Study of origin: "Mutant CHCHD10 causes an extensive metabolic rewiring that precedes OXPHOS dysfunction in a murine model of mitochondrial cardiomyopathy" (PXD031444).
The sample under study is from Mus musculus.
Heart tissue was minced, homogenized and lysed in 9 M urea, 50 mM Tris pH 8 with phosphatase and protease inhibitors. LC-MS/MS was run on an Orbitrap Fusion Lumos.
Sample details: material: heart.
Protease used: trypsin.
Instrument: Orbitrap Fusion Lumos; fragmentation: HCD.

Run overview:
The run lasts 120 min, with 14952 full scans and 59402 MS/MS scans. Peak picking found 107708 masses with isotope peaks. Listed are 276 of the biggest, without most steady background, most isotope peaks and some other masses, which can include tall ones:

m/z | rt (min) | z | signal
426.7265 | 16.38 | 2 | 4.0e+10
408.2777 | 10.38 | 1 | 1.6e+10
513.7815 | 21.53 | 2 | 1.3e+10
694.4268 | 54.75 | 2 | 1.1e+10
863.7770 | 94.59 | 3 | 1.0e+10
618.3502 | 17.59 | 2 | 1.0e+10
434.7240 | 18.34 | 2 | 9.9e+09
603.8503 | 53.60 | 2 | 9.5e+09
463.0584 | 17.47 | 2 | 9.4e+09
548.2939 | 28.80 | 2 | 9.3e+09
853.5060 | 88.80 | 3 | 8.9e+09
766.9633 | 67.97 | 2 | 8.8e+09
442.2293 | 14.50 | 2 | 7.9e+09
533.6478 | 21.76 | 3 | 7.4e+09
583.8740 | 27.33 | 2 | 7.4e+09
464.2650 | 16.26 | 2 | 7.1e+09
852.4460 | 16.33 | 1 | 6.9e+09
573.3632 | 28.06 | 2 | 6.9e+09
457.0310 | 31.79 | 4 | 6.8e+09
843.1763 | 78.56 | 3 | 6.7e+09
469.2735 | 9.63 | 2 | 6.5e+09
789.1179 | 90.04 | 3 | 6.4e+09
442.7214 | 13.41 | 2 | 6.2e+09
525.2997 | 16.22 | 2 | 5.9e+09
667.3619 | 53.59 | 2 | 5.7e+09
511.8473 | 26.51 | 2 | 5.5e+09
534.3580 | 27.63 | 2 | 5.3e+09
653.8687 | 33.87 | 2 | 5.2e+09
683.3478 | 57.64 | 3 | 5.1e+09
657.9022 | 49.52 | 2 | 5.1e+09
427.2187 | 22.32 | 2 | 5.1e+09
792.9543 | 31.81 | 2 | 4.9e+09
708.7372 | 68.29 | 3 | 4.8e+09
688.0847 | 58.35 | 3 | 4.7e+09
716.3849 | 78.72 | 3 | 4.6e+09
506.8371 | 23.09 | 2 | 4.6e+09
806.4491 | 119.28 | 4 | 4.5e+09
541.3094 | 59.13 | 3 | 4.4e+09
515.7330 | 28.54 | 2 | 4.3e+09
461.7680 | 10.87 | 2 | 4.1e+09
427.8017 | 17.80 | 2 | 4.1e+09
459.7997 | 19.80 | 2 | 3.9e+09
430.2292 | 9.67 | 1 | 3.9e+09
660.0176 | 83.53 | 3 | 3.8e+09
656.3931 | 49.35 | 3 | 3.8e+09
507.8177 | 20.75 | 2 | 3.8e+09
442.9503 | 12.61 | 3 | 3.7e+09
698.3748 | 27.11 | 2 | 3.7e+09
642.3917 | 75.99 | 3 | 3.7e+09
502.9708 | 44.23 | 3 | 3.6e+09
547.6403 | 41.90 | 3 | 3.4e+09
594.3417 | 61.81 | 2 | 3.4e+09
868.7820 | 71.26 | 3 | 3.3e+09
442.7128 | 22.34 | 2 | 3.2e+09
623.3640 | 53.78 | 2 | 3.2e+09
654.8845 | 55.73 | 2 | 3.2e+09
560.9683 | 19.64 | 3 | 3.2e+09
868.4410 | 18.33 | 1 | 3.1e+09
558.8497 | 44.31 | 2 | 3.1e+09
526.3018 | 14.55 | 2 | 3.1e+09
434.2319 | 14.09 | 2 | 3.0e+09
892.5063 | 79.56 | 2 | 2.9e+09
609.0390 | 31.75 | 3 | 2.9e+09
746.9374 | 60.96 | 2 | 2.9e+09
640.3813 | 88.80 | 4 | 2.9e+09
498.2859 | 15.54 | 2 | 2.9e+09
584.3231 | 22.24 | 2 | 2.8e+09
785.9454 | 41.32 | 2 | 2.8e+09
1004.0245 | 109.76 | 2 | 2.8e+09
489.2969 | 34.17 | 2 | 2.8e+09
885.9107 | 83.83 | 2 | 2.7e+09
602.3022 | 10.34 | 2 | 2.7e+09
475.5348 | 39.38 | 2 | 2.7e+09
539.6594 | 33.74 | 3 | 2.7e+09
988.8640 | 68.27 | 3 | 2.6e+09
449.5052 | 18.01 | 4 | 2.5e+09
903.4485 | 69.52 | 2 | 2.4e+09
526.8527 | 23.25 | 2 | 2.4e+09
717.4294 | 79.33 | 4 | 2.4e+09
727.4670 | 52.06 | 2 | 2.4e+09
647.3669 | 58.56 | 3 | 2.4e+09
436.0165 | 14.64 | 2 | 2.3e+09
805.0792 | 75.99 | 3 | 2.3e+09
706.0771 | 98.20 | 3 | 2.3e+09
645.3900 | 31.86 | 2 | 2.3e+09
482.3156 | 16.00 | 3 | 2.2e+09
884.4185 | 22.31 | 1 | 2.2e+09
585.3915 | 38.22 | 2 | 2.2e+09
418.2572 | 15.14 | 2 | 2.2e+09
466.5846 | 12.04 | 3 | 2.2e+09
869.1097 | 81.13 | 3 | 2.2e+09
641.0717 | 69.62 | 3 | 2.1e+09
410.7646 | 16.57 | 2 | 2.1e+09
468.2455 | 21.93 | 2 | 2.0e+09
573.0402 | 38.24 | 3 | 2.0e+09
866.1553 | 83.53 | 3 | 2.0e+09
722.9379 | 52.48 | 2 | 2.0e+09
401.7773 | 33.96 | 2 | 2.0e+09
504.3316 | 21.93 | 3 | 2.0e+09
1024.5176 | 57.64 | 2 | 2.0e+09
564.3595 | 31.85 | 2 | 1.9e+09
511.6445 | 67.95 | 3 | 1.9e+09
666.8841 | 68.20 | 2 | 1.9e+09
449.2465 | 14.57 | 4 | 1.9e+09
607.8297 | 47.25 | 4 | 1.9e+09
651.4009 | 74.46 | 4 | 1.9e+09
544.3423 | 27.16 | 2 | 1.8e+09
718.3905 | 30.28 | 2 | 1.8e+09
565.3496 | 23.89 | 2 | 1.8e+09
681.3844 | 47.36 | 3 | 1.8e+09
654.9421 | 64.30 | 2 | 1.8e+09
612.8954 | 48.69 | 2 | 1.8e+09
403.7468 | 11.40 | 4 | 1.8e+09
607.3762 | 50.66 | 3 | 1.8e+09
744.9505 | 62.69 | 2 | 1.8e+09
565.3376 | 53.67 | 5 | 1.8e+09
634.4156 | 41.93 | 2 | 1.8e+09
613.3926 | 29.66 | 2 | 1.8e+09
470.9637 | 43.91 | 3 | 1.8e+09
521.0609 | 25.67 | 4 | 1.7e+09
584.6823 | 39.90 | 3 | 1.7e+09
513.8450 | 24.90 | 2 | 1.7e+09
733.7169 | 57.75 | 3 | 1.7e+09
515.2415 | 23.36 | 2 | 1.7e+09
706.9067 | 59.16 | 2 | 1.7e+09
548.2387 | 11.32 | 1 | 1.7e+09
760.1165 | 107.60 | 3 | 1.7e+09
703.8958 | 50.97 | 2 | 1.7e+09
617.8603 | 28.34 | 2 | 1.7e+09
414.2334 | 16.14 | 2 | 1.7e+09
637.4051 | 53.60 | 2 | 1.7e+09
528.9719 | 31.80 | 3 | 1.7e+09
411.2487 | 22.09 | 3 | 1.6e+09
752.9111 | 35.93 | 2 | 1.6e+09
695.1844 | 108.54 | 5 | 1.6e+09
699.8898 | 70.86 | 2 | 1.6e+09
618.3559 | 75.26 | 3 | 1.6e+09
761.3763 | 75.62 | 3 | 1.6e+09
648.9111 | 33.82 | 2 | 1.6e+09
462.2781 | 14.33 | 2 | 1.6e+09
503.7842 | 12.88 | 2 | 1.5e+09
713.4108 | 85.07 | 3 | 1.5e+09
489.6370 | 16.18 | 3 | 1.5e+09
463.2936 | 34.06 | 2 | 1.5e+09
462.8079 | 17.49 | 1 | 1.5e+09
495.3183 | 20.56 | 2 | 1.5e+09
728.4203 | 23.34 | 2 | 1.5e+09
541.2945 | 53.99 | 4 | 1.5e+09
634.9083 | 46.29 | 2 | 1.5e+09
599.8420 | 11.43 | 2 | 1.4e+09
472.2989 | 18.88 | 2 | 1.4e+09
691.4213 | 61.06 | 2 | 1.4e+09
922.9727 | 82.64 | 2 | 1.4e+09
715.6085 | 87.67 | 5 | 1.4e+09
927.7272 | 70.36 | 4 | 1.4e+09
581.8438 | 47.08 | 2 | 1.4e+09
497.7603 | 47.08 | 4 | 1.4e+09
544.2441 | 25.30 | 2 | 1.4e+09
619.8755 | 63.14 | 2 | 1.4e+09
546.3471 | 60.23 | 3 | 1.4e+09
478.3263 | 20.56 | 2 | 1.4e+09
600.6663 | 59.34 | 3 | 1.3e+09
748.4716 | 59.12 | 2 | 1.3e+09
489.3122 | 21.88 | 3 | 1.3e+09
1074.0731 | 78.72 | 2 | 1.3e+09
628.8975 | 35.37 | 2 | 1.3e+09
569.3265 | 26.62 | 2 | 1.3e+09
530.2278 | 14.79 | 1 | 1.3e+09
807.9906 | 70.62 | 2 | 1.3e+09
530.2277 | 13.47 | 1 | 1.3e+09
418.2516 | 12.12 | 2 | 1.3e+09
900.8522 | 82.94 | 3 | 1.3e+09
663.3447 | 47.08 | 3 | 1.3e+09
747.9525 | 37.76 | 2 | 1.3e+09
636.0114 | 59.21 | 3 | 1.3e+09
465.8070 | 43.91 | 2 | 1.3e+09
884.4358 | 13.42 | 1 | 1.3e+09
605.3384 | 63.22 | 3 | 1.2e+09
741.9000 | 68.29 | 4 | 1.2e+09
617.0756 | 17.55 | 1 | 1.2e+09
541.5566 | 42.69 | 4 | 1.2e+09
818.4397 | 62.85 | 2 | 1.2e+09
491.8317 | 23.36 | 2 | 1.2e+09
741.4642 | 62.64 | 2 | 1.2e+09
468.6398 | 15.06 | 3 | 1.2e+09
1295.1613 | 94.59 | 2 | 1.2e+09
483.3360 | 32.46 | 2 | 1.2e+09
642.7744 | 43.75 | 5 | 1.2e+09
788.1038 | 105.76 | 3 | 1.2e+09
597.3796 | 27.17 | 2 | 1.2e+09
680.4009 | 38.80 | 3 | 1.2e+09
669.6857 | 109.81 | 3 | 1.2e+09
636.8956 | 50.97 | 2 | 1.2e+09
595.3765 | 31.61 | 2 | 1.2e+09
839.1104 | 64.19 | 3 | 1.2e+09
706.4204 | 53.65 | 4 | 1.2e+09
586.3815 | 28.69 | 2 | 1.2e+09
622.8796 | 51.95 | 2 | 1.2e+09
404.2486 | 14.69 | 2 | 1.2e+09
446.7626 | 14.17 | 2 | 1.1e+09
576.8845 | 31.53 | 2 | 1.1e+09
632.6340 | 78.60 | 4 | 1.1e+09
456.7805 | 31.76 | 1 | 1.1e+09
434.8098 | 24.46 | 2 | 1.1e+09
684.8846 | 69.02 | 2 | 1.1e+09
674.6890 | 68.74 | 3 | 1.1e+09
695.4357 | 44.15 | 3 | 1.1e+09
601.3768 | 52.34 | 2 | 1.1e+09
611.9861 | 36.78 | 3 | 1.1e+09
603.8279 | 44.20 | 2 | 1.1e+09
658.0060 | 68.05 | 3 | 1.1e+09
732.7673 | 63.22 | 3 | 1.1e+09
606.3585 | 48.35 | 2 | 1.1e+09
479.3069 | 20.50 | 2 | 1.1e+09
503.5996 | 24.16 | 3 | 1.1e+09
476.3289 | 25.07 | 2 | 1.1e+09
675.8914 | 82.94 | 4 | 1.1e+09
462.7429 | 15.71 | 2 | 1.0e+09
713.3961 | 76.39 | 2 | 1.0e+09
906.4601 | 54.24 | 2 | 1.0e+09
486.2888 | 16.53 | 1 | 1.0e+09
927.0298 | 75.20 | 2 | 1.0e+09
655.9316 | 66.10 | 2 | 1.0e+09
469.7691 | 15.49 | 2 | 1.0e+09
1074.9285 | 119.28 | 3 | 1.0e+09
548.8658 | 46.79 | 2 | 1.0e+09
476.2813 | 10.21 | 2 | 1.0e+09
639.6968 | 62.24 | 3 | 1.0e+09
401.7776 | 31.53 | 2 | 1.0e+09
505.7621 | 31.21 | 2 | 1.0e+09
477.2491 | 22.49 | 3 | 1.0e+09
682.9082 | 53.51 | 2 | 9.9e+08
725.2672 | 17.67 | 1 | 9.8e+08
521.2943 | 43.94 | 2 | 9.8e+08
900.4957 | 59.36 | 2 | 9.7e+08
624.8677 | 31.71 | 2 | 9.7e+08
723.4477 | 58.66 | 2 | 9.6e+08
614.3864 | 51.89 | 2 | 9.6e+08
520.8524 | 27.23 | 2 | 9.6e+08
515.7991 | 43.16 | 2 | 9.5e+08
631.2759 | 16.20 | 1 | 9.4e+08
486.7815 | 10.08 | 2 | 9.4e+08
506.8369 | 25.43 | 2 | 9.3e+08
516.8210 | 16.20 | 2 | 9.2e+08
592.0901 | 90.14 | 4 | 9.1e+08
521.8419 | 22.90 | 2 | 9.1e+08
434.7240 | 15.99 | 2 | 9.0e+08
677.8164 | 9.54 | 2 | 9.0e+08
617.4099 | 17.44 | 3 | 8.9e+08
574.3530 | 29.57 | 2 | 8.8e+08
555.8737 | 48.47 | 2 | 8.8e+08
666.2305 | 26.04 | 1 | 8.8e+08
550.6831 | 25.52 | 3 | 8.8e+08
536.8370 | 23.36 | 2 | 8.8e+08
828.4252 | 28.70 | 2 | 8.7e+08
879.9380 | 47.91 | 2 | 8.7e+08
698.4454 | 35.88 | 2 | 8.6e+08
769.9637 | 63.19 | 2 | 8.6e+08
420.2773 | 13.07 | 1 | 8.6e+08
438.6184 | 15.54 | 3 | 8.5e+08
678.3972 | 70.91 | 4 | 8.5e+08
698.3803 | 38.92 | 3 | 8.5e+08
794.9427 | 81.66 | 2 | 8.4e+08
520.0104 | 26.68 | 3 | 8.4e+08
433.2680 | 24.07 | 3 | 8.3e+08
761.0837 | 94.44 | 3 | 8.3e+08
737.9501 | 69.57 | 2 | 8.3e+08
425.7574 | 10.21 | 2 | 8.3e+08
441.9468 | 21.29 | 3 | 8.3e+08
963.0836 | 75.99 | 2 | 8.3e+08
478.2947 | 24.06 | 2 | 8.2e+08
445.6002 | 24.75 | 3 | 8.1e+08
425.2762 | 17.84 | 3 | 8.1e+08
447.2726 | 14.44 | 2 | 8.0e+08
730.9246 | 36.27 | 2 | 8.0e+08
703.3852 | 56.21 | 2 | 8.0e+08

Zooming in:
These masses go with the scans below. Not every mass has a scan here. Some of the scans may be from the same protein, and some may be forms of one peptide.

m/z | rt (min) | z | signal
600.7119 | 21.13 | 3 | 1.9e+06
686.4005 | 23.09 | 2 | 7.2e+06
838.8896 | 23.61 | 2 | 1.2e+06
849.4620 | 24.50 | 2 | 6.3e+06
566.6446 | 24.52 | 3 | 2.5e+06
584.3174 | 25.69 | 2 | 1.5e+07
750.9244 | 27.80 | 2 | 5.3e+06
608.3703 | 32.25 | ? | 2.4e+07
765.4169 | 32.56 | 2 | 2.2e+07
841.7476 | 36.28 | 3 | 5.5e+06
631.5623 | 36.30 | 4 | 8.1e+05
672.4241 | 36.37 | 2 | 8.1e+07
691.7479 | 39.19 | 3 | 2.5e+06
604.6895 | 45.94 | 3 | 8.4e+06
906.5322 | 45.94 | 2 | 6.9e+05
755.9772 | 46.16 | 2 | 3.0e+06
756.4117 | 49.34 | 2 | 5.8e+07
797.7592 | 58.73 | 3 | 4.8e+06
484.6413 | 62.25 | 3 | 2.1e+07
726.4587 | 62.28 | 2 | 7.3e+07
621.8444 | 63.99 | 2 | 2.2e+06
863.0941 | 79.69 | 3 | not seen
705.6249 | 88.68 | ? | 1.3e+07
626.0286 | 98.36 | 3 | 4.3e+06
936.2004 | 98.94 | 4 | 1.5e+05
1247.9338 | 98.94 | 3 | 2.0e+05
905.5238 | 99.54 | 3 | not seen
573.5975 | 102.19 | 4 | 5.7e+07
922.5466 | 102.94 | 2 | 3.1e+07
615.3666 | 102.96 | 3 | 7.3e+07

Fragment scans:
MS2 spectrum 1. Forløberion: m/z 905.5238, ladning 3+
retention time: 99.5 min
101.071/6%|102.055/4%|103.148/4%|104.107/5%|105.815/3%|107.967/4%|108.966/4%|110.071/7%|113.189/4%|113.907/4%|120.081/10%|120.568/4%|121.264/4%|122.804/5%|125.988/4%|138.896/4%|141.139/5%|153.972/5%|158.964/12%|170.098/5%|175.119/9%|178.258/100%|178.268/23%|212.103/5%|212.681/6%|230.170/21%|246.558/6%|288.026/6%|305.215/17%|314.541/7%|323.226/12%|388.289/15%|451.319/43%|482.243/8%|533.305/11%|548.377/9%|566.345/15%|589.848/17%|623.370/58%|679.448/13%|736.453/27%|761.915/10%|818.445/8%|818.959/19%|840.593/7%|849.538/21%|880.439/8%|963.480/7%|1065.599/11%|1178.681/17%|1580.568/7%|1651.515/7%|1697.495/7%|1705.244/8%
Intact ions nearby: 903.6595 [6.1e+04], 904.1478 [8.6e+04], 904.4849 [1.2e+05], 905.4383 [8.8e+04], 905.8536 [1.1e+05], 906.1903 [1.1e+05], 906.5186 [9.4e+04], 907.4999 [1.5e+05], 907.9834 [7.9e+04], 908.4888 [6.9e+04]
Plausible peptides:
1) [TMTpro]-KFVGGSGQISEQIMVLLGDK[TMTpro]	0.50
2) K[TMTpro]FVGGSGQISEQIMVLLGDK[TMTpro]	0.45
These differ only in where the modification sits.
Protein: Amine oxidase [flavin-containing] A (Maoa, Q64133)
Assigned peaks for the first candidate: 451.32 = y1; 566.35 = y2; 623.37 = y3; 849.54 = y5; 679.45 = b3; 1065.60 = b8; 533.31 = b8(2+); 1178.68 = b9; 589.85 = b9(2+); 761.92 = b12(2+); 818.45 = b13(2+); 101.07 = immonium Q; 102.06 = immonium E; 120.08 = immonium F; 305.22 = whole tag

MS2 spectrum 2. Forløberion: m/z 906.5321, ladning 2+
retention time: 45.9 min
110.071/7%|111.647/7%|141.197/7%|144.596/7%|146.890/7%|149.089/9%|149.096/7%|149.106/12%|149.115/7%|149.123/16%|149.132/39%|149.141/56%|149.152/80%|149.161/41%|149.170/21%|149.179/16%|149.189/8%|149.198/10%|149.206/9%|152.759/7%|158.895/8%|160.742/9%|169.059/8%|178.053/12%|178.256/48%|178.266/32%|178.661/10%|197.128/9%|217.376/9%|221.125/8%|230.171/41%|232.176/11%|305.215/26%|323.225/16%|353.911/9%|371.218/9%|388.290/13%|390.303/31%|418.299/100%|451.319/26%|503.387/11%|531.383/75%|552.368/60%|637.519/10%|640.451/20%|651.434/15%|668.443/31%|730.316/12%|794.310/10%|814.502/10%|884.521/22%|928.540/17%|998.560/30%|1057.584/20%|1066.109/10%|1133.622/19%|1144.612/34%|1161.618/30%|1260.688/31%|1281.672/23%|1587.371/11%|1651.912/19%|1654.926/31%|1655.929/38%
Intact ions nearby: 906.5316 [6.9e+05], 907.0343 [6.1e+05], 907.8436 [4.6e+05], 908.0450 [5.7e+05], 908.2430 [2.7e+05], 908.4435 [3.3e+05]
Plausible peptides:
1) [TMTpro]-LLHSENYVTK[TMTpro]	0.99
Protein: Calcium-binding protein 39 (Cab39, Q06138)
Assigned peaks: 451.32 = y1; 552.37 = y2; 651.43 = y3; 814.50 = y4; 928.54 = y5; 1057.58 = y6; 1144.61 = y7; 1281.67 = y8; 418.30 = b1; 531.38 = b2; 668.44 = b3; 884.52 = b5; 998.56 = b6; 1161.62 = b7; 1260.69 = b8; 390.30 = a1; 503.39 = a2; 640.45 = a3; 1133.62 = a7; 110.07 = immonium H; 305.22 = whole tag

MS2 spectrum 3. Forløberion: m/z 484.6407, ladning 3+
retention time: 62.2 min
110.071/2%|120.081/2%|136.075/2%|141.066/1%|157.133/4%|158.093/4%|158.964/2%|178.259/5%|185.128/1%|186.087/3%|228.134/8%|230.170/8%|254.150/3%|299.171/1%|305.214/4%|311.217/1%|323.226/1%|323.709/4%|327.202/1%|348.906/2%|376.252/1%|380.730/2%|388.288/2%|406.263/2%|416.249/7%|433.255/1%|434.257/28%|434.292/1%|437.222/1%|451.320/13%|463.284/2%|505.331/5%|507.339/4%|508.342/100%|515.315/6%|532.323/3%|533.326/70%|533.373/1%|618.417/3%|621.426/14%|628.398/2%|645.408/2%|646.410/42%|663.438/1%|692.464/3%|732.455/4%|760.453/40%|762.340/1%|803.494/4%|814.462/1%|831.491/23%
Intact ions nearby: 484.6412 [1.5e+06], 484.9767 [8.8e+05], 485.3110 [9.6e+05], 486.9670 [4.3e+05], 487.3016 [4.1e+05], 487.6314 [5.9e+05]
Plausible peptides:
1) [TMTpro]-EVLNALGK[TMTpro]	0.99
Protein: Amine oxidase [flavin-containing] A (Maoa, Q64133)
Assigned peaks: 451.32 = y1; 508.34 = y2; 621.43 = y3; 311.22 = y3(2+); 692.46 = y4; 434.26 = b1; 533.33 = b2; 646.41 = b3; 760.45 = b4; 831.49 = b5; 434.29 = y1-NH3; 515.32 = b2-H2O; 628.40 = b3-H2O; 814.46 = b5-NH3; 406.26 = a1; 505.33 = a2; 618.42 = a3; 732.46 = a4; 803.49 = a5; 157.13 = internal AL-CO; 158.09 = internal NA-CO; 185.13 = internal AL; 186.09 = internal NA; 228.13 = internal LN; 299.17 = internal LNA; 327.20 = internal VLN; 305.21 = whole tag

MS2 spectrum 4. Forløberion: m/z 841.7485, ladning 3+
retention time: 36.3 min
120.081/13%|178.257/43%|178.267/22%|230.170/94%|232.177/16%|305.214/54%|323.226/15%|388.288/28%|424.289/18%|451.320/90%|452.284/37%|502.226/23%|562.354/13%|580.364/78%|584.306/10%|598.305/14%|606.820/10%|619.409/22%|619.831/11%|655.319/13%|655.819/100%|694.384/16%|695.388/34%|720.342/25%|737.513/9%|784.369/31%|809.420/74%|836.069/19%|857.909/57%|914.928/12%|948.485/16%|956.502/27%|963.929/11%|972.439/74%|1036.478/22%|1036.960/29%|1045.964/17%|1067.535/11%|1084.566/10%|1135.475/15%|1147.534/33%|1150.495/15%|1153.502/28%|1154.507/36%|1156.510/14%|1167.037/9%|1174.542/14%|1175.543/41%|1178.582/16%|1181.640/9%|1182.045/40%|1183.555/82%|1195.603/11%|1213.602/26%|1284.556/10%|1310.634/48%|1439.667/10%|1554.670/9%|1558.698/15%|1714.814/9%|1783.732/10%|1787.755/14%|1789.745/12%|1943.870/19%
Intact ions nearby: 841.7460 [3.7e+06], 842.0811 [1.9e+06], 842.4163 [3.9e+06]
Plausible peptides:
1) [TMTpro]-FQNDRTEDEQFNDEK[TMTpro]	0.98
Protein: Calcium-binding protein 39 (Cab39, Q06138)
Assigned peaks: 451.32 = y1; 580.36 = y2; 695.39 = y3; 956.50 = y5; 1084.57 = y6; 1213.60 = y7; 1036.48 = y14(2+); 452.28 = b1; 694.38 = b3; 809.42 = b4; 1195.60 = b7; 598.31 = b7(2+); 1310.63 = b8; 655.82 = b8(2+); 1439.67 = b9; 720.34 = b9(2+); 784.37 = b10(2+); 1714.81 = b11; 857.91 = b11(2+); 914.93 = b12(2+); 1943.87 = b13; 972.44 = b13(2+); 1036.96 = b14(2+); 562.35 = y2-H2O; 1067.54 = y6-NH3; 948.49 = b5-NH3; 1178.58 = b7-NH3; 963.93 = b13-NH3(2+); 424.29 = a1; 836.07 = precursor-NH3(3+); 502.23 = internal DRTE; 120.08 = immonium F; 305.21 = whole tag

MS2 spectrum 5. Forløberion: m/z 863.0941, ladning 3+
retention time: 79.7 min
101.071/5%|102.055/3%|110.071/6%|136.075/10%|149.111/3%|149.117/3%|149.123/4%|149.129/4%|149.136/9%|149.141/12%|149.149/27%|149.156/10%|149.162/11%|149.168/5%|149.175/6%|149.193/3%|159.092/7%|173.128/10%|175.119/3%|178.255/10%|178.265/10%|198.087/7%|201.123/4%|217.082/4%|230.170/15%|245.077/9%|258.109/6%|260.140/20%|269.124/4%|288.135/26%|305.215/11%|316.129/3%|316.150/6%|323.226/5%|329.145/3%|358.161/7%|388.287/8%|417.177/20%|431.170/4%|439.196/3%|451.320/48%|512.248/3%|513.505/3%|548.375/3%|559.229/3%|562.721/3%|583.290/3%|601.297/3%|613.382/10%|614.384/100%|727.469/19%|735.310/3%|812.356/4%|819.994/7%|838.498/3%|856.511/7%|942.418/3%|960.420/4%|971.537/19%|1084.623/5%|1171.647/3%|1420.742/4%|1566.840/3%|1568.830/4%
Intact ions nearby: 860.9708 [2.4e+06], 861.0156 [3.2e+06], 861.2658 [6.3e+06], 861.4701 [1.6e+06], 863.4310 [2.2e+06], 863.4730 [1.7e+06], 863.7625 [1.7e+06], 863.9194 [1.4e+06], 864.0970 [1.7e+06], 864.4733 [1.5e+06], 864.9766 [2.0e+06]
Plausible peptides:
1) TWELANNMQEAQSIDEIYK[TMTpro]	0.99
Protein: COP9 signalosome complex subunit 5 (Cops5, O35864)
Assigned peaks: 451.32 = y1; 614.38 = y2; 727.47 = y3; 856.51 = y4; 971.54 = y5; 1084.62 = y6; 1171.65 = y7; 288.14 = b2; 417.18 = b3; 601.30 = b5; 960.42 = b8; 838.50 = y4-H2O; 512.25 = b4-H2O; 583.29 = b5-H2O; 812.36 = b7-NH3; 942.42 = b8-H2O; 260.14 = a2; 173.13 = internal SI-CO; 201.12 = internal SI; 217.08 = internal DE-CO; 245.08 = internal DE; 258.11 = internal QE; 316.13 = internal WE; 316.15 = internal SID; 329.15 = internal QEA; 358.16 = internal IDE; 431.17 = internal ANNM; 101.07 = immonium Q; 102.06 = immonium E; 136.08 = immonium Y; 159.09 = immonium W; 305.22 = whole tag

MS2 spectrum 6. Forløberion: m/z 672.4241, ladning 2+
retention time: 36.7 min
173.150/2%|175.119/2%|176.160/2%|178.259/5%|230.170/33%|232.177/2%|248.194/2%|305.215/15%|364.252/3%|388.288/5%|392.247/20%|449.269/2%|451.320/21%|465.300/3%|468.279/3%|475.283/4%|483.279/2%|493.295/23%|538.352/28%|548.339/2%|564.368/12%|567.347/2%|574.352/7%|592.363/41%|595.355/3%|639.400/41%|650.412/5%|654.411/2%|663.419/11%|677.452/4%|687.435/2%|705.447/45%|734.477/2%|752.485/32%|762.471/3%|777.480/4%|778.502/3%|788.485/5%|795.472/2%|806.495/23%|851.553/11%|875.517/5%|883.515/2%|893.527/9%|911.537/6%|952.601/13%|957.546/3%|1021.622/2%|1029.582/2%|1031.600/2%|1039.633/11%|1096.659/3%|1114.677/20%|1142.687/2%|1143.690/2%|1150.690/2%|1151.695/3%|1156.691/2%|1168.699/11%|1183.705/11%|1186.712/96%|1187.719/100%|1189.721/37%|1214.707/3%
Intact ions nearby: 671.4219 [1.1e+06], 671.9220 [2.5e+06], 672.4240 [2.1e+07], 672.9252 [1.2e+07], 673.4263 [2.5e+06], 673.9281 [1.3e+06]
Plausible peptides:
1) [TMTpro]-SLSLTSK[TMTpro]	0.65
2) [TMTpro]-LSSLTSK[TMTpro]	0.10
These differ by one swap of neighbours.
Assigned peaks for the first candidate: 451.32 = y1; 538.35 = y2; 639.40 = y3; 752.49 = y4; 952.60 = y6; 392.25 = b1; 592.36 = b3; 705.45 = b4; 806.50 = b5; 893.53 = b6; 734.48 = y4-H2O; 574.35 = b3-H2O; 687.44 = b4-H2O; 788.49 = b5-H2O; 875.52 = b6-H2O; 364.25 = a1; 564.37 = a3; 677.45 = a4; 778.50 = a5; 663.42 = precursor-H2O(2+); 305.22 = whole tag

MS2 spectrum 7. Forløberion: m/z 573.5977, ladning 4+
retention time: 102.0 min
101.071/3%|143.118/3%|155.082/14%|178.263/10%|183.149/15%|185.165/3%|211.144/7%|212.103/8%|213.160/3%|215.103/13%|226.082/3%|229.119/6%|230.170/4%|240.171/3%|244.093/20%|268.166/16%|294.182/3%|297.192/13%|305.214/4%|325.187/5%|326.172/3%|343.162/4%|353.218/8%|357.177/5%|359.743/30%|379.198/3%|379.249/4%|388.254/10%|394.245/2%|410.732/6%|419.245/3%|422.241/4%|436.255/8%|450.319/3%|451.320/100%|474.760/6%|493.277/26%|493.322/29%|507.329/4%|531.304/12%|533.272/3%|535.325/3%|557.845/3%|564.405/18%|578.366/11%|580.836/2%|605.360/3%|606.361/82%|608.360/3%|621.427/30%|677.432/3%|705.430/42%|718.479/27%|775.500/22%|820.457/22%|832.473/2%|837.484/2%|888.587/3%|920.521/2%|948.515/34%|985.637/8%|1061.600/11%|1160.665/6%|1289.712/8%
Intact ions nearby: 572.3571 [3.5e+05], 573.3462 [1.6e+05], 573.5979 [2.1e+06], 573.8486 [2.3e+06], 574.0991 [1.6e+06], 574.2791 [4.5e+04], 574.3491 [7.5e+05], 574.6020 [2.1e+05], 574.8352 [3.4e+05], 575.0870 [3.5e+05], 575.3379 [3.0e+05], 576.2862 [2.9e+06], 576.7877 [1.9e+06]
Plausible peptides: unassigned

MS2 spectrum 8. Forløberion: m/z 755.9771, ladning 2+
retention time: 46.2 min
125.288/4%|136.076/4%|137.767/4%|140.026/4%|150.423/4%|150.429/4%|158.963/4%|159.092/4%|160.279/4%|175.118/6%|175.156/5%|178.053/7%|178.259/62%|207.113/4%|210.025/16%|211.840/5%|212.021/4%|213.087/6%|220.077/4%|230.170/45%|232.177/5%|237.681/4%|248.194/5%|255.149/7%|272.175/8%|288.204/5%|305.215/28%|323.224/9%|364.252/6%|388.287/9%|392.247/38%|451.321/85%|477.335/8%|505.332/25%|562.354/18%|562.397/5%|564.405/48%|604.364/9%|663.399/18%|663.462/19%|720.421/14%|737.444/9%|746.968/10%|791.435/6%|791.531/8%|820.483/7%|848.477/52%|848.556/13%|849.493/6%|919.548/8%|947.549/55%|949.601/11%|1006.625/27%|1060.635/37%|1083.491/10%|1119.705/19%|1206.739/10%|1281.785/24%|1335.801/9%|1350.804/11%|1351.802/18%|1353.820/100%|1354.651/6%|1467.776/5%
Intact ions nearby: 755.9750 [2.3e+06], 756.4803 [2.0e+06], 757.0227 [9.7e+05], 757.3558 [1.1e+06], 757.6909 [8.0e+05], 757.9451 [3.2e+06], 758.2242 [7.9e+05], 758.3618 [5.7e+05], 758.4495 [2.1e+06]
Plausible peptides:
1) [TMTpro]-SISQNLLK[TMTpro]	0.45
Protein: Serine/threonine-protein kinase H1 (Pskh1, Q91YA2), if the peptide is right
Assigned peaks: 451.32 = y1; 564.41 = y2; 791.53 = y4; 1006.63 = y6; 1119.71 = y7; 392.25 = b1; 505.33 = b2; 720.42 = b4; 947.55 = b6; 1060.64 = b7; 364.25 = a1; 477.34 = a2; 919.55 = a6; 746.97 = precursor-H2O(2+); 305.22 = whole tag

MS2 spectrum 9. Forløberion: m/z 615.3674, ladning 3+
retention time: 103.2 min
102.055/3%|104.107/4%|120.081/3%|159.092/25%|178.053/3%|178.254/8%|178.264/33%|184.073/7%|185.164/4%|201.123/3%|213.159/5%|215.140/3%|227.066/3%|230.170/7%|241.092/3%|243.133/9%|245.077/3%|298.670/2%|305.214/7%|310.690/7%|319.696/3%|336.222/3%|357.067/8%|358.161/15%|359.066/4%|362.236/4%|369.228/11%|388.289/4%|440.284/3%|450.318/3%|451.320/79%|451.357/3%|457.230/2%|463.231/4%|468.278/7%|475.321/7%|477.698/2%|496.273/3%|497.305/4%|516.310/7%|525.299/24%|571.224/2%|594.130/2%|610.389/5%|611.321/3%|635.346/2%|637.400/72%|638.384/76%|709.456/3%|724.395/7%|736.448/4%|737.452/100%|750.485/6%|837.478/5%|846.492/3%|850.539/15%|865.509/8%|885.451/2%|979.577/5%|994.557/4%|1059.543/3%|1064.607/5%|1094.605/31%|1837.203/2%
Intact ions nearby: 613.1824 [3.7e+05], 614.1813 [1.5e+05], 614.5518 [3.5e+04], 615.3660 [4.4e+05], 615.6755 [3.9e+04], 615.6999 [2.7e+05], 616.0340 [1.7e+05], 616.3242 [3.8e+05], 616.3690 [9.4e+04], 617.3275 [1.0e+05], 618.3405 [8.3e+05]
Plausible peptides:
1) [TMTpro]-GYIVIEDLWK[TMTpro]	0.99
Protein: MICOS complex subunit Mic26 (Apoo, Q9DCZ4)
Assigned peaks: 451.32 = y1; 637.40 = y2; 750.49 = y3; 865.51 = y4; 994.56 = y5; 362.24 = b1; 525.30 = b2; 638.38 = b3; 737.45 = b4; 850.54 = b5; 979.58 = b6; 1094.61 = b7; 310.69 = y2-NH3(2+); 497.31 = a2; 610.39 = a3; 709.46 = a4; 185.16 = internal IV-CO; 213.16 = internal IV; 215.14 = internal IE-CO; 227.07 = internal ED-H2O; 243.13 = internal IE; 245.08 = internal ED; 358.16 = internal IED; 457.23 = internal VIED; 102.06 = immonium E; 159.09 = immonium W; 305.21 = whole tag

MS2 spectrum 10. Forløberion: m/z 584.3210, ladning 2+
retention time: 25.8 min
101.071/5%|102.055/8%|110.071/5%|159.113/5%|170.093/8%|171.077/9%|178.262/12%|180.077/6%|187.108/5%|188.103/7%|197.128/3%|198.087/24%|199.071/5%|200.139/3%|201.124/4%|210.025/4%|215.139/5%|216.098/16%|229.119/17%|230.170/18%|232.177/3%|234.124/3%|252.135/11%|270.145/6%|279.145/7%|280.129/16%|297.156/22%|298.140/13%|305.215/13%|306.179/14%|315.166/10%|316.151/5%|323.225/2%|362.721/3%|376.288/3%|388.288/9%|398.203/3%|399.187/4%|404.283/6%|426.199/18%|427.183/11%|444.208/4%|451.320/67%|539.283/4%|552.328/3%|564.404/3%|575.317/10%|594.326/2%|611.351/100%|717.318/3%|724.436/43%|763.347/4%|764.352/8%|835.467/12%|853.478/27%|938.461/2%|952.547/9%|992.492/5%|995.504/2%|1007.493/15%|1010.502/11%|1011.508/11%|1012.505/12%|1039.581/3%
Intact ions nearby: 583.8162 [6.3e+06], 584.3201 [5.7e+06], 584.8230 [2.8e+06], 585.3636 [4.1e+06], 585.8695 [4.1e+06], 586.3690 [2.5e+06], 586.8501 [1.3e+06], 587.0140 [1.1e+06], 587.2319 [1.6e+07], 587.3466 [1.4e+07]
Plausible peptides:
1) [Acetyl]-AGVSSC[Carbamidomethyl]LK[TMTpro]	0.98
Protein: Tetraspanin-8 (Tspan8, Q8R3G9)
Assigned peaks: 451.32 = y1; 564.40 = y2; 724.44 = y3; 171.08 = b2; 270.15 = b3; 444.21 = b5; 717.32 = b7; 252.14 = b3-H2O; 426.20 = b5-H2O; 575.32 = precursor-H2O(2+); 305.22 = whole tag

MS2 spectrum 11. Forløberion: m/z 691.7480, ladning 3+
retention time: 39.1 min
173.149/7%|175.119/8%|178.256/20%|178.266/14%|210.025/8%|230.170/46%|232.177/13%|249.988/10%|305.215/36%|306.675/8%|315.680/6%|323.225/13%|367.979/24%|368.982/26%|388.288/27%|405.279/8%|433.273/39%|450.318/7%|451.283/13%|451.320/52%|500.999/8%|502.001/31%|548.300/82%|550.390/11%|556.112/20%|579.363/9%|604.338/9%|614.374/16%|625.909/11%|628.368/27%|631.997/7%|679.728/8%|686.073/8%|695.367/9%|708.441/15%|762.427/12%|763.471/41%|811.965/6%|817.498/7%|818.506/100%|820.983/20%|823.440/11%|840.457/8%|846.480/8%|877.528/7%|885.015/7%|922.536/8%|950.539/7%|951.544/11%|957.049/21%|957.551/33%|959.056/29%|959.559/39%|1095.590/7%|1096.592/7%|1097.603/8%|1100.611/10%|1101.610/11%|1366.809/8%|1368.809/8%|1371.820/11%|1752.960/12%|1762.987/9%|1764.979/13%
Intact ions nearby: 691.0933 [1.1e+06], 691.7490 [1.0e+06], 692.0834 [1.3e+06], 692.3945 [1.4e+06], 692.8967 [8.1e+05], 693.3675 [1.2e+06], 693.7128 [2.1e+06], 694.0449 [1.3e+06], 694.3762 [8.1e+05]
Plausible peptides:
1) [TMTpro]-QN[Deamidated]FQK[TMTpro]PGNVK[TMTpro]	0.99
Protein: MICOS complex subunit Mic26 (Apoo, Q9DCZ4)
Assigned peaks: 451.32 = y1; 550.39 = y2; 818.51 = y5; 625.91 = y6(2+); 763.47 = y8(2+); 820.98 = y9(2+); 433.27 = b1; 548.30 = b2; 695.37 = b3; 628.37 = b5(2+); 762.43 = b8(2+); 811.97 = b9(2+); 405.28 = a1; 686.07 = precursor-NH3(3+); 708.44 = internal FQK[TMTpro]; 305.22 = whole tag

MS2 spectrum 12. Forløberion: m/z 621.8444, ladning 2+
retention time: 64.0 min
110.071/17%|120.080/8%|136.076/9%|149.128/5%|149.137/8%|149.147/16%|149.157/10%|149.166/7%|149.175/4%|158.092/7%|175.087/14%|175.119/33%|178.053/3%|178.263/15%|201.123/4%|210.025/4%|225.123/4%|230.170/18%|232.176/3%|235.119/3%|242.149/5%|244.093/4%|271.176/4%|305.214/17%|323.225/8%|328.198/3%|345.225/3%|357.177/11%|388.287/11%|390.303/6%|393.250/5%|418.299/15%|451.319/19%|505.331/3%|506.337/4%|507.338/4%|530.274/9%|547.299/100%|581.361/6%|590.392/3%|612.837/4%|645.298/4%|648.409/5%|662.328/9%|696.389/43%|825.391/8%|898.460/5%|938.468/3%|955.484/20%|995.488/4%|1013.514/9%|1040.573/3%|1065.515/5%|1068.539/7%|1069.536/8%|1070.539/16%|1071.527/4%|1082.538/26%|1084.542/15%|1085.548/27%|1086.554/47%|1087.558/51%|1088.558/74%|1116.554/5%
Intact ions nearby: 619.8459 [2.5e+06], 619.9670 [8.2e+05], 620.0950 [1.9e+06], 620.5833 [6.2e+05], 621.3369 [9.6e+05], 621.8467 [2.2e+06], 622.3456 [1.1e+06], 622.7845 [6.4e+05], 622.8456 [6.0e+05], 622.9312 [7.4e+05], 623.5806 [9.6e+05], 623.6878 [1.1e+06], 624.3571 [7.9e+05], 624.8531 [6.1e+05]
Plausible peptides:
1) [TMTpro]-LYDW[Oxidation]GLR	0.90
Protein: MICOS complex subunit Mic26 (Apoo, Q9DCZ4)
Assigned peaks: 175.12 = y1; 345.23 = y3; 547.30 = y4; 662.33 = y5; 825.39 = y6; 418.30 = b1; 581.36 = b2; 696.39 = b3; 898.46 = b4; 955.48 = b5; 158.09 = y1-NH3; 271.18 = y2-NH3; 328.20 = y3-NH3; 530.27 = y4-NH3; 645.30 = y5-NH3; 390.30 = a1; 612.84 = precursor-H2O(2+); 136.08 = immonium Y; 305.21 = whole tag

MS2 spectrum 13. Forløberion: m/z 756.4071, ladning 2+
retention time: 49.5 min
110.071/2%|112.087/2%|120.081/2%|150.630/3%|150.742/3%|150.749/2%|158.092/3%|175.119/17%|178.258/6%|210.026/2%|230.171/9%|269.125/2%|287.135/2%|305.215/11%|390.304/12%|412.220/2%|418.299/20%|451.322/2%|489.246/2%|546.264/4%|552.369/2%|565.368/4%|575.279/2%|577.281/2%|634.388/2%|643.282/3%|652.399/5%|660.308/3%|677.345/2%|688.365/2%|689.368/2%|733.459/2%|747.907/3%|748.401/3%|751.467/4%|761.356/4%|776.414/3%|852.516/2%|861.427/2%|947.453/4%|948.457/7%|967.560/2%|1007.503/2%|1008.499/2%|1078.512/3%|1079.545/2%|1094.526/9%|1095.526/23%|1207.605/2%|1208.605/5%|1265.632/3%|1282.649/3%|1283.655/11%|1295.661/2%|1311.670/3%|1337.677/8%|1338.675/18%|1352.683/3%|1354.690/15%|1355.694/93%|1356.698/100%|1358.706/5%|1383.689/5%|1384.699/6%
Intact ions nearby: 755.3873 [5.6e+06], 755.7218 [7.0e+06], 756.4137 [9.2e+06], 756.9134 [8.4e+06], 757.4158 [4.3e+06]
Plausible peptides:
1) [TMTpro]-IFSVTNGGQER	0.90
Protein: Amine oxidase [flavin-containing] A (Maoa, Q64133)
Assigned peaks: 175.12 = y1; 489.25 = y4; 546.26 = y5; 660.31 = y6; 761.36 = y7; 947.45 = y9; 1094.53 = y10; 418.30 = b1; 565.37 = b2; 652.40 = b3; 751.47 = b4; 852.52 = b5; 158.09 = y1-NH3; 287.14 = y2-NH3; 643.28 = y6-NH3; 634.39 = b3-H2O; 733.46 = b4-H2O; 390.30 = a1; 112.09 = immonium R-NH3; 120.08 = immonium F; 305.22 = whole tag

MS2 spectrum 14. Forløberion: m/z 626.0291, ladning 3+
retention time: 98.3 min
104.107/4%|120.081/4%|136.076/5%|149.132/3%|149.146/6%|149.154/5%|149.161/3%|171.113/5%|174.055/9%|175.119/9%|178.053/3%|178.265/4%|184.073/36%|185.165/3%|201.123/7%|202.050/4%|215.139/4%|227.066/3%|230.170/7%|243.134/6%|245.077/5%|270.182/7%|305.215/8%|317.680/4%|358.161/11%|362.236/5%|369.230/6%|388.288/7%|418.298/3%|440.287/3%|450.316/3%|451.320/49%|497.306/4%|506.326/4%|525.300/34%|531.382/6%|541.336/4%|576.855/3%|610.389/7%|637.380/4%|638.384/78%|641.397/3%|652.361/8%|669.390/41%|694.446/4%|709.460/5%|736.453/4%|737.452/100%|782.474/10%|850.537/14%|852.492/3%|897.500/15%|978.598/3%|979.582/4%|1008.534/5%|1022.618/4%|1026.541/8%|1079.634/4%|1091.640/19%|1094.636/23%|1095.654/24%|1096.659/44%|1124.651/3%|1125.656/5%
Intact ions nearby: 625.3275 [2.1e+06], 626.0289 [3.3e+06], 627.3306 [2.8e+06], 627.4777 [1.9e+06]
Compared with scan 9, this peptide measures about 31.99 Da heavier. Recurring here: that scan's b1, b2, b3, b4, b5, b6 and y1. Shifted by that mass: that scan's y2 to 669.39, y3 to 782.47, y4 to 897.50, y5 to 1026.54.
Plausible peptides:
1) [TMTpro]-GYIVIEDLW[Dioxidation]K[TMTpro]	0.90
Protein: MICOS complex subunit Mic26 (Apoo, Q9DCZ4)
Assigned peaks: 451.32 = y1; 669.39 = y2; 782.47 = y3; 897.50 = y4; 1026.54 = y5; 362.24 = b1; 525.30 = b2; 638.38 = b3; 737.45 = b4; 850.54 = b5; 979.58 = b6; 652.36 = y2-NH3; 1008.53 = y5-H2O; 497.31 = a2; 610.39 = a3; 709.46 = a4; 215.14 = internal IE-CO; 227.07 = internal ED-H2O; 243.13 = internal IE; 245.08 = internal ED; 358.16 = internal IED; 136.08 = immonium Y; 305.22 = whole tag

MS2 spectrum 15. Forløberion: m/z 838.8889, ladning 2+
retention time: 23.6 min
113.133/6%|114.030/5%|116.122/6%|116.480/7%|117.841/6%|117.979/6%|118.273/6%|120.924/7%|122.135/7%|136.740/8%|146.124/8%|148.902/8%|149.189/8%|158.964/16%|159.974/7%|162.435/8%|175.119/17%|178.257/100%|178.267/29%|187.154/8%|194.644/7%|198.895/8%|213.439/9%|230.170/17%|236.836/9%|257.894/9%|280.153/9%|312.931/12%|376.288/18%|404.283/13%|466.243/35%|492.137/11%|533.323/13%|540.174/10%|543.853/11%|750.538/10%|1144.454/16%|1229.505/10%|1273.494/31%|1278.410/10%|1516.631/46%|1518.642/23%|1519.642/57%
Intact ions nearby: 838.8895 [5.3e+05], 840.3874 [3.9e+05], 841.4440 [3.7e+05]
Plausible peptides:
1) [TMTpro]-VETC[Carbamidomethyl]GC[Carbamidomethyl]AEGYAR	0.75
Protein: Vacuolar protein sorting-associated protein 26C (Vps26c, O35075), if the peptide is right
Assigned peaks: 175.12 = y1; 466.24 = y4; 1144.45 = y10; 1273.49 = y11; 404.28 = b1; 533.32 = b2; 376.29 = a1

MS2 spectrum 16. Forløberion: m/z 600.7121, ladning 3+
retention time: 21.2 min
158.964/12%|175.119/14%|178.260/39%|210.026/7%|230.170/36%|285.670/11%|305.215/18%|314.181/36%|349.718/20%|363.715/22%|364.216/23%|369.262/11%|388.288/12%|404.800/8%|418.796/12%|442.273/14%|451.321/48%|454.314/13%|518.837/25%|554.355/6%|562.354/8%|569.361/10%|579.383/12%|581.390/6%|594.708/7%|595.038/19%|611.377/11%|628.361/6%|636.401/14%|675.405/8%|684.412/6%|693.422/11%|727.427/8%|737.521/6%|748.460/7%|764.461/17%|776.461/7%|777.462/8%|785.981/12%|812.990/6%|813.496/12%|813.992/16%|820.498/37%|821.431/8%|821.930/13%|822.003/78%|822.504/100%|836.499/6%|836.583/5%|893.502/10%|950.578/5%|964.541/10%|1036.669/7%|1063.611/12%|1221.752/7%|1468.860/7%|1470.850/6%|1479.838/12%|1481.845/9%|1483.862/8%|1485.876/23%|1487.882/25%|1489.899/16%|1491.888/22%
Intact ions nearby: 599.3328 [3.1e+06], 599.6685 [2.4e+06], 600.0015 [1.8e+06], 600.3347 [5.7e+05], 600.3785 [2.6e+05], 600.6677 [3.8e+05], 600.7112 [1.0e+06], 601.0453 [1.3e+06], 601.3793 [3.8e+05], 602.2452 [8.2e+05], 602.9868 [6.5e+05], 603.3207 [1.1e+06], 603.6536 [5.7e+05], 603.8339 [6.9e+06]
Plausible peptides:
1) [TMTpro]-K[TMTpro]VAEANQK[TMTpro]	0.99
Protein: U4/U6 small nuclear ribonucleoprotein Prp31 (Prpf31, Q8CCF0)
Assigned peaks: 451.32 = y1; 579.38 = y2; 693.42 = y3; 764.46 = y4; 893.50 = y5; 964.54 = y6; 1063.61 = y7; 737.52 = b1; 369.26 = b1(2+); 836.58 = b2; 418.80 = b2(2+); 454.31 = b3(2+); 1036.67 = b4; 518.84 = b4(2+); 554.36 = b5(2+); 1221.75 = b6; 611.38 = b6(2+); 675.41 = b7(2+); 562.35 = y2-NH3; 594.71 = precursor-H2O(3+); 595.04 = precursor-NH3(3+); 305.22 = whole tag

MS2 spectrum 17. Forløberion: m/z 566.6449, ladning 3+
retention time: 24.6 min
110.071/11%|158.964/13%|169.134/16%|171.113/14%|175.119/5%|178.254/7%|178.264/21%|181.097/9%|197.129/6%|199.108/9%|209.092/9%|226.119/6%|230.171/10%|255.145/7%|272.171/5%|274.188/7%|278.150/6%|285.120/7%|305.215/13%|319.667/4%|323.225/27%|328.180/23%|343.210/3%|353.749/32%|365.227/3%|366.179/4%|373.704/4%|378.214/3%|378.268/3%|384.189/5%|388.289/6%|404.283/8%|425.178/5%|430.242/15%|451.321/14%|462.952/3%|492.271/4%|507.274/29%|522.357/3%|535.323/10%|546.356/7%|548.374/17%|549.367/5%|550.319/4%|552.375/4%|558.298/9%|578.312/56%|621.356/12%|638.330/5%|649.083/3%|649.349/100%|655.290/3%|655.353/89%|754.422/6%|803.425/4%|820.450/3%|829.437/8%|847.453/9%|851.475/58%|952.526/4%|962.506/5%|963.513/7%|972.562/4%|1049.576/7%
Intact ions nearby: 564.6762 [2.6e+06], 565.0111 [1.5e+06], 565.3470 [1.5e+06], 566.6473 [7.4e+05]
Plausible peptides:
1) [TMTpro]-SDAAPTPVPQSAPR	0.99
Protein: Eukaryotic translation initiation factor 2A (Eif2a, Q8BJW6)
Assigned peaks: 175.12 = y1; 272.17 = y2; 343.21 = y3; 430.24 = y4; 558.30 = y5; 655.35 = y6; 328.18 = y6(2+); 754.42 = y7; 851.48 = y8; 952.53 = y9; 1049.58 = y10; 507.27 = b2; 578.31 = b3; 649.35 = b4; 847.45 = b6; 255.15 = y2-NH3; 638.33 = y6-NH3; 319.67 = y6-NH3(2+); 829.44 = b6-H2O; 550.32 = a3; 621.36 = a4; 169.13 = internal PV-CO; 171.11 = internal PT-CO; 181.10 = internal PT-H2O; 197.13 = internal PV; 199.11 = internal PT; 226.12 = internal PQ; 384.19 = internal PQSA; 305.22 = whole tag

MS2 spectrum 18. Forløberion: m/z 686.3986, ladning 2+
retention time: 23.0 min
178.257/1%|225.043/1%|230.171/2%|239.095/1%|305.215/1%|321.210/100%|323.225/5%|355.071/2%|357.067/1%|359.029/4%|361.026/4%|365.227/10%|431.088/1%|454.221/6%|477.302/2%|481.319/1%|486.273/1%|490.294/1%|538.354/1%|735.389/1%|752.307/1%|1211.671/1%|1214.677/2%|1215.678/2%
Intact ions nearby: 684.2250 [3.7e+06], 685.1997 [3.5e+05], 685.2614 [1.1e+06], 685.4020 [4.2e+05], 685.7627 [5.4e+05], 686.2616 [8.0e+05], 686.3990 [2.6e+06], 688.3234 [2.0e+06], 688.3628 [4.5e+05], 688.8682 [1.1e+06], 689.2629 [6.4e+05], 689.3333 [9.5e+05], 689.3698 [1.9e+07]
Plausible peptides:
1) [TMTpro]-ATEEVSK[TMTpro]	0.90
Protein: Calcium-binding protein 39 (Cab39, Q06138)
Assigned peaks: 538.35 = y2; 477.30 = b2; 735.39 = b4; 305.22 = whole tag

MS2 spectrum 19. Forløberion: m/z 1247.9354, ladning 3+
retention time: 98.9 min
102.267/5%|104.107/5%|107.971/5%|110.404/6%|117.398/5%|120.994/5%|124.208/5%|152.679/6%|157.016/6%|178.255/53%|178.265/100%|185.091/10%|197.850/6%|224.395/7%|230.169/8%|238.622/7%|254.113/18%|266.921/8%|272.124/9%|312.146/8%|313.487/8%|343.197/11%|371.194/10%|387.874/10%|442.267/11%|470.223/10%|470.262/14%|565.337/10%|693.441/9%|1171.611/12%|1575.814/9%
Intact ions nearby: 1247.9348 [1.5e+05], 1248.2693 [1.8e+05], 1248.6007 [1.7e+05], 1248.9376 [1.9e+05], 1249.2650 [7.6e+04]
Plausible peptides:
1) SPSVVISDDEPGYDLDLFC[Carbamidomethyl]IPNHYAEDLEK[TMTpro]	0.60
Protein: Hypoxanthine-guanine phosphoribosyltransferase (Hprt1, P00493), if the peptide is right
Assigned peaks: 693.44 = y3; 1171.61 = y7; 185.09 = b2; 272.12 = b3; 371.19 = b4; 470.26 = b5; 254.11 = b3-H2O; 565.34 = b6-H2O; 343.20 = a4; 442.27 = a5

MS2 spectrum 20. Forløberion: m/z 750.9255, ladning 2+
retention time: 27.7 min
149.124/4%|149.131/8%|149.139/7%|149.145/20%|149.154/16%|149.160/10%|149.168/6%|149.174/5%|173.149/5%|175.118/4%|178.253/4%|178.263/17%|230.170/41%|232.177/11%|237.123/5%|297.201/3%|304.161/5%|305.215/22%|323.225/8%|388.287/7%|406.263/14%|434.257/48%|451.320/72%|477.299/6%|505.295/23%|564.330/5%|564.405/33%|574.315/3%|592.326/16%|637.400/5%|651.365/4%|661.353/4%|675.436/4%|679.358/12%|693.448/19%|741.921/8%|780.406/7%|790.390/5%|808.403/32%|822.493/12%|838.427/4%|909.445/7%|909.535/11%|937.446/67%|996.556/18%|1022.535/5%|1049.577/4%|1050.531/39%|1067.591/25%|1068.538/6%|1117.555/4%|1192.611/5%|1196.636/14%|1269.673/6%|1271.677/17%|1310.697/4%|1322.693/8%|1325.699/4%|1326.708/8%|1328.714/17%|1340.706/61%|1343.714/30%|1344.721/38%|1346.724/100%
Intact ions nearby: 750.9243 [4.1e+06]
Plausible peptides:
1) [TMTpro]-EASSEELK[TMTpro]	0.99
Protein: DnaJ homolog subfamily C member 11 (Dnajc11, Q5U458)
Assigned peaks: 451.32 = y1; 564.41 = y2; 693.45 = y3; 822.49 = y4; 996.56 = y6; 1067.59 = y7; 434.26 = b1; 505.30 = b2; 592.33 = b3; 679.36 = b4; 808.40 = b5; 937.45 = b6; 1050.53 = b7; 675.44 = y3-H2O; 1049.58 = y7-H2O; 574.32 = b3-H2O; 661.35 = b4-H2O; 790.39 = b5-H2O; 406.26 = a1; 477.30 = a2; 564.33 = a3; 651.37 = a4; 780.41 = a5; 909.45 = a6; 1022.54 = a7; 741.92 = precursor-H2O(2+); 305.22 = whole tag

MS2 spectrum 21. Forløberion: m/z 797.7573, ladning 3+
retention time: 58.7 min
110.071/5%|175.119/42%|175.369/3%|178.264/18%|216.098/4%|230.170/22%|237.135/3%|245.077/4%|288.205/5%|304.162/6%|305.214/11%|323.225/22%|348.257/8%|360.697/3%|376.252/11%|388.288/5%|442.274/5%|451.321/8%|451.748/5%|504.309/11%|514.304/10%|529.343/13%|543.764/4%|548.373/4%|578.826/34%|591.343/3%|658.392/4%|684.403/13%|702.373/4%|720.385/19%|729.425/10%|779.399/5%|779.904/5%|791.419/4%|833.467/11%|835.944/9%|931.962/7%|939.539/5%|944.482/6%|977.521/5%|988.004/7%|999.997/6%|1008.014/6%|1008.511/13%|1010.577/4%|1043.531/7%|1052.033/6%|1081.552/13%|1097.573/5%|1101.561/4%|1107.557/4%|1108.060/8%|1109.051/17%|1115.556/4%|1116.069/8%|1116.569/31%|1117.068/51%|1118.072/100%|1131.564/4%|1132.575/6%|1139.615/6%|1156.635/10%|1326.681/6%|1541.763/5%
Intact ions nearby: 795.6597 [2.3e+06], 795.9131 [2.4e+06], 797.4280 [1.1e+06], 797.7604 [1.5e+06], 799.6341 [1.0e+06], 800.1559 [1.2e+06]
Plausible peptides: unassigned
Several fragments fit a peptide of similar m/z: [TMTpro]-AQSELSGAADEAARAEIQIR (3+), giving 175.12 = y1; 288.21 = y2; 504.31 = b2; 529.34 = y4; 591.34 = b3; 658.39 = y5; 720.39 = b4; 729.43 = y6; 833.47 = b5; 977.52 = b7; 1156.64 = y10

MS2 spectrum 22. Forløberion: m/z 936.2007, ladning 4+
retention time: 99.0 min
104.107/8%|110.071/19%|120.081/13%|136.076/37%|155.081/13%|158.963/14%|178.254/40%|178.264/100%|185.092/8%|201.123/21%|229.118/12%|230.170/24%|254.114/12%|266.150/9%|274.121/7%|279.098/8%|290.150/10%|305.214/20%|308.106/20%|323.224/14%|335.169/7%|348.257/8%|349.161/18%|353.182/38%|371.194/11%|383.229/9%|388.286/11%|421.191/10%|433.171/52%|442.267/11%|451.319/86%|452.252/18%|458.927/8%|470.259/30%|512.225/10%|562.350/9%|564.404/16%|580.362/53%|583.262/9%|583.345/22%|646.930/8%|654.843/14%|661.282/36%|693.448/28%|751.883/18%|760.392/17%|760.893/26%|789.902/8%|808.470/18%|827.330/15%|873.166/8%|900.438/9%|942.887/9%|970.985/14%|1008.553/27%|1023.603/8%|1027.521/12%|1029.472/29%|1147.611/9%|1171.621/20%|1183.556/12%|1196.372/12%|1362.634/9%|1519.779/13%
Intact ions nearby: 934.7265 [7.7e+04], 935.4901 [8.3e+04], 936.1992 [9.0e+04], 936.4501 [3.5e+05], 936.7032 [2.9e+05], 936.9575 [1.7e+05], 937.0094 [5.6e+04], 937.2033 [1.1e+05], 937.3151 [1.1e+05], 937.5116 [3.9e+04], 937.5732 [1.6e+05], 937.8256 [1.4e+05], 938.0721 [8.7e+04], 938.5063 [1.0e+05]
Plausible peptides:
1) SPSVVISDDEPGYDLDLFC[Carbamidomethyl]IPNHYAEDLEK[TMTpro]	0.99
Protein: Hypoxanthine-guanine phosphoribosyltransferase (Hprt1, P00493)
Assigned peaks: 451.32 = y1; 580.36 = y2; 693.45 = y3; 808.47 = y4; 1008.55 = y6; 1171.62 = y7; 654.84 = y8(2+); 1519.78 = y10; 760.39 = y10(2+); 185.09 = b2; 371.19 = b4; 470.26 = b5; 583.35 = b6; 900.44 = b9; 1029.47 = b10; 1183.56 = b12; 562.35 = y2-H2O; 751.88 = y10-NH3(2+); 254.11 = b3-H2O; 353.18 = b4-H2O; 452.25 = b5-H2O; 442.27 = a5; 155.08 = internal PG; 201.12 = internal IS; 229.12 = internal DL; 274.12 = internal C[Carbamidomethyl]I; 279.10 = internal YD; 308.11 = internal FC[Carbamidomethyl]; 349.16 = internal PNH; 383.23 = internal PSVV; 421.19 = internal LFC[Carbamidomethyl]; 433.17 = internal PGYD; 512.23 = internal PNHY; 583.26 = internal PNHYA; 661.28 = internal PGYDLD; 110.07 = immonium H; 120.08 = immonium F; 136.08 = immonium Y; 305.21 = whole tag; 760.89 = y10(2+) M+1

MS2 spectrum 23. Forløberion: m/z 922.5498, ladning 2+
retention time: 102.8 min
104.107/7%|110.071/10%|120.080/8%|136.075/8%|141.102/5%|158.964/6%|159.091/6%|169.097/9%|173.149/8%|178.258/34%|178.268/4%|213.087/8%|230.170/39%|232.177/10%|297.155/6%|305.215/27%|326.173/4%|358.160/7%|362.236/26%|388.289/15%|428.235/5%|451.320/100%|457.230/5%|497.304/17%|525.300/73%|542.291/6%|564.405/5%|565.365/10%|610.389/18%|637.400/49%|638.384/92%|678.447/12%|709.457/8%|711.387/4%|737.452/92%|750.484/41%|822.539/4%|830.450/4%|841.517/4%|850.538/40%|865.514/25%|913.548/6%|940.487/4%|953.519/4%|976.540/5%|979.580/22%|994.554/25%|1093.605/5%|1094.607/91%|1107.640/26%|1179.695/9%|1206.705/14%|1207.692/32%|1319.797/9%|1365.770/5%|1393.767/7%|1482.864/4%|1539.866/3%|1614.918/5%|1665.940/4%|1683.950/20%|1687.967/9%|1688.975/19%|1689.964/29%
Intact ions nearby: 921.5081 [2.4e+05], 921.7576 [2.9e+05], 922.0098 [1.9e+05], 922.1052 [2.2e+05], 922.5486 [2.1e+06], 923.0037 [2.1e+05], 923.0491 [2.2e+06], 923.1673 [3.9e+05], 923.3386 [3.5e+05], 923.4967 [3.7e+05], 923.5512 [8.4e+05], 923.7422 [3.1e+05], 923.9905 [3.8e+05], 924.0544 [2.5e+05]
Same neutral mass as scan 9, at another charge and at about the same time. Shared peaks include scan 9's b5, b6, b7, y1, y2, y3, y4 and y5.
Plausible peptides:
1) [TMTpro]-GYIVIEDLWK[TMTpro]	0.99
Protein: MICOS complex subunit Mic26 (Apoo, Q9DCZ4)
Assigned peaks: 451.32 = y1; 637.40 = y2; 750.48 = y3; 865.51 = y4; 994.55 = y5; 1107.64 = y6; 1206.71 = y7; 1319.80 = y8; 1482.86 = y9; 362.24 = b1; 525.30 = b2; 638.38 = b3; 737.45 = b4; 850.54 = b5; 979.58 = b6; 1094.61 = b7; 1207.69 = b8; 1393.77 = b9; 976.54 = y5-H2O; 497.30 = a2; 610.39 = a3; 709.46 = a4; 822.54 = a5; 1179.70 = a8; 1365.77 = a9; 913.55 = precursor-H2O(2+); 358.16 = internal IED; 457.23 = internal VIED; 136.08 = immonium Y; 159.09 = immonium W; 305.22 = whole tag

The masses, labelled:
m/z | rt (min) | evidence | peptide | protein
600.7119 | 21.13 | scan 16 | [TMTpro]-K[TMTpro]VAEANQK[TMTpro] | Prpf31
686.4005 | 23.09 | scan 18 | [TMTpro]-ATEEVSK[TMTpro] | Cab39
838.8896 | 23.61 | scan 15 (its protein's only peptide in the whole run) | [TMTpro]-VETC[Carbamidomethyl]GC[Carbamidomethyl]AEGYAR (uncertain) | Vps26c, if the peptide is right (rests on one peptide)
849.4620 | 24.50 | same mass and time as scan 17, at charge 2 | [TMTpro]-SDAAPTPVPQSAPR | Eif2a
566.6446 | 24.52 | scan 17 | [TMTpro]-SDAAPTPVPQSAPR | Eif2a
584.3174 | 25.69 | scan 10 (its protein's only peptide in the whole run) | [Acetyl]-AGVSSC[Carbamidomethyl]LK[TMTpro] | Tspan8 (rests on one peptide)
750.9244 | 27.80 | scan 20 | [TMTpro]-EASSEELK[TMTpro] | Dnajc11
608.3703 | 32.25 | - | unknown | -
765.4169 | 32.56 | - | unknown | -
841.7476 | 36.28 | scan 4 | [TMTpro]-FQNDRTEDEQFNDEK[TMTpro] | Cab39
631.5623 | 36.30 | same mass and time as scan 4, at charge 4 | [TMTpro]-FQNDRTEDEQFNDEK[TMTpro] | Cab39
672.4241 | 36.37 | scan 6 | [TMTpro]-SLSLTSK[TMTpro] (uncertain) | -
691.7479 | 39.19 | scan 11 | [TMTpro]-QN[Deamidated]FQK[TMTpro]PGNVK[TMTpro] | Apoo
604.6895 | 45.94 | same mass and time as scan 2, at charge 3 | [TMTpro]-LLHSENYVTK[TMTpro] | Cab39
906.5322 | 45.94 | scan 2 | [TMTpro]-LLHSENYVTK[TMTpro] | Cab39
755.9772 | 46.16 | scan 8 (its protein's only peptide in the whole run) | [TMTpro]-SISQNLLK[TMTpro] (only a guess) | Pskh1, if the peptide is right (rests on one peptide)
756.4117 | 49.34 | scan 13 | [TMTpro]-IFSVTNGGQER | Maoa
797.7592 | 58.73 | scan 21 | unknown | -
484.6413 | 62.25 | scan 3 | [TMTpro]-EVLNALGK[TMTpro] | Maoa
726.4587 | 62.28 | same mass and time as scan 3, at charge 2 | [TMTpro]-EVLNALGK[TMTpro] | Maoa
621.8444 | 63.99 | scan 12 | [TMTpro]-LYDW[Oxidation]GLR | Apoo
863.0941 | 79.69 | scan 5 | TWELANNMQEAQSIDEIYK[TMTpro] | Cops5
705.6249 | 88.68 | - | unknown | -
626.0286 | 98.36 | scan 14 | [TMTpro]-GYIVIEDLW[Dioxidation]K[TMTpro] | Apoo
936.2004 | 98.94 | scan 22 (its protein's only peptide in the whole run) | SPSVVISDDEPGYDLDLFC[Carbamidomethyl]IPNHYAEDLEK[TMTpro] | Hprt1 (rests on one peptide)
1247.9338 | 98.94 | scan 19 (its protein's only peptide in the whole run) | SPSVVISDDEPGYDLDLFC[Carbamidomethyl]IPNHYAEDLEK[TMTpro] (uncertain) | Hprt1, if the peptide is right (rests on one peptide)
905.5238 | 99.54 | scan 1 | [TMTpro]-KFVGGSGQISEQIMVLLGDK[TMTpro] (site uncertain) | Maoa
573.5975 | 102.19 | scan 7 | unknown | -
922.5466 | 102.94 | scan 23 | [TMTpro]-GYIVIEDLWK[TMTpro] | Apoo
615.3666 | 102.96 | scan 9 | [TMTpro]-GYIVIEDLWK[TMTpro] | Apoo

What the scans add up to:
- Scans 1, 3 and 13: 3 peptides of Amine oxidase [flavin-containing] A (Maoa, Q64133). These scans cover residues 207-237 and 458-465 of its 526 residues.
- Scans 2, 4 and 18: 3 peptides of Calcium-binding protein 39 (Cab39, Q06138). These scans cover residues 39-45, 217-226 and 309-323 of its 341 residues.
- Scans 9, 11, 12, 14 and 23: 3 peptides of MICOS complex subunit Mic26 (Apoo, Q9DCZ4). These scans cover residues 166-192 of its 198 residues.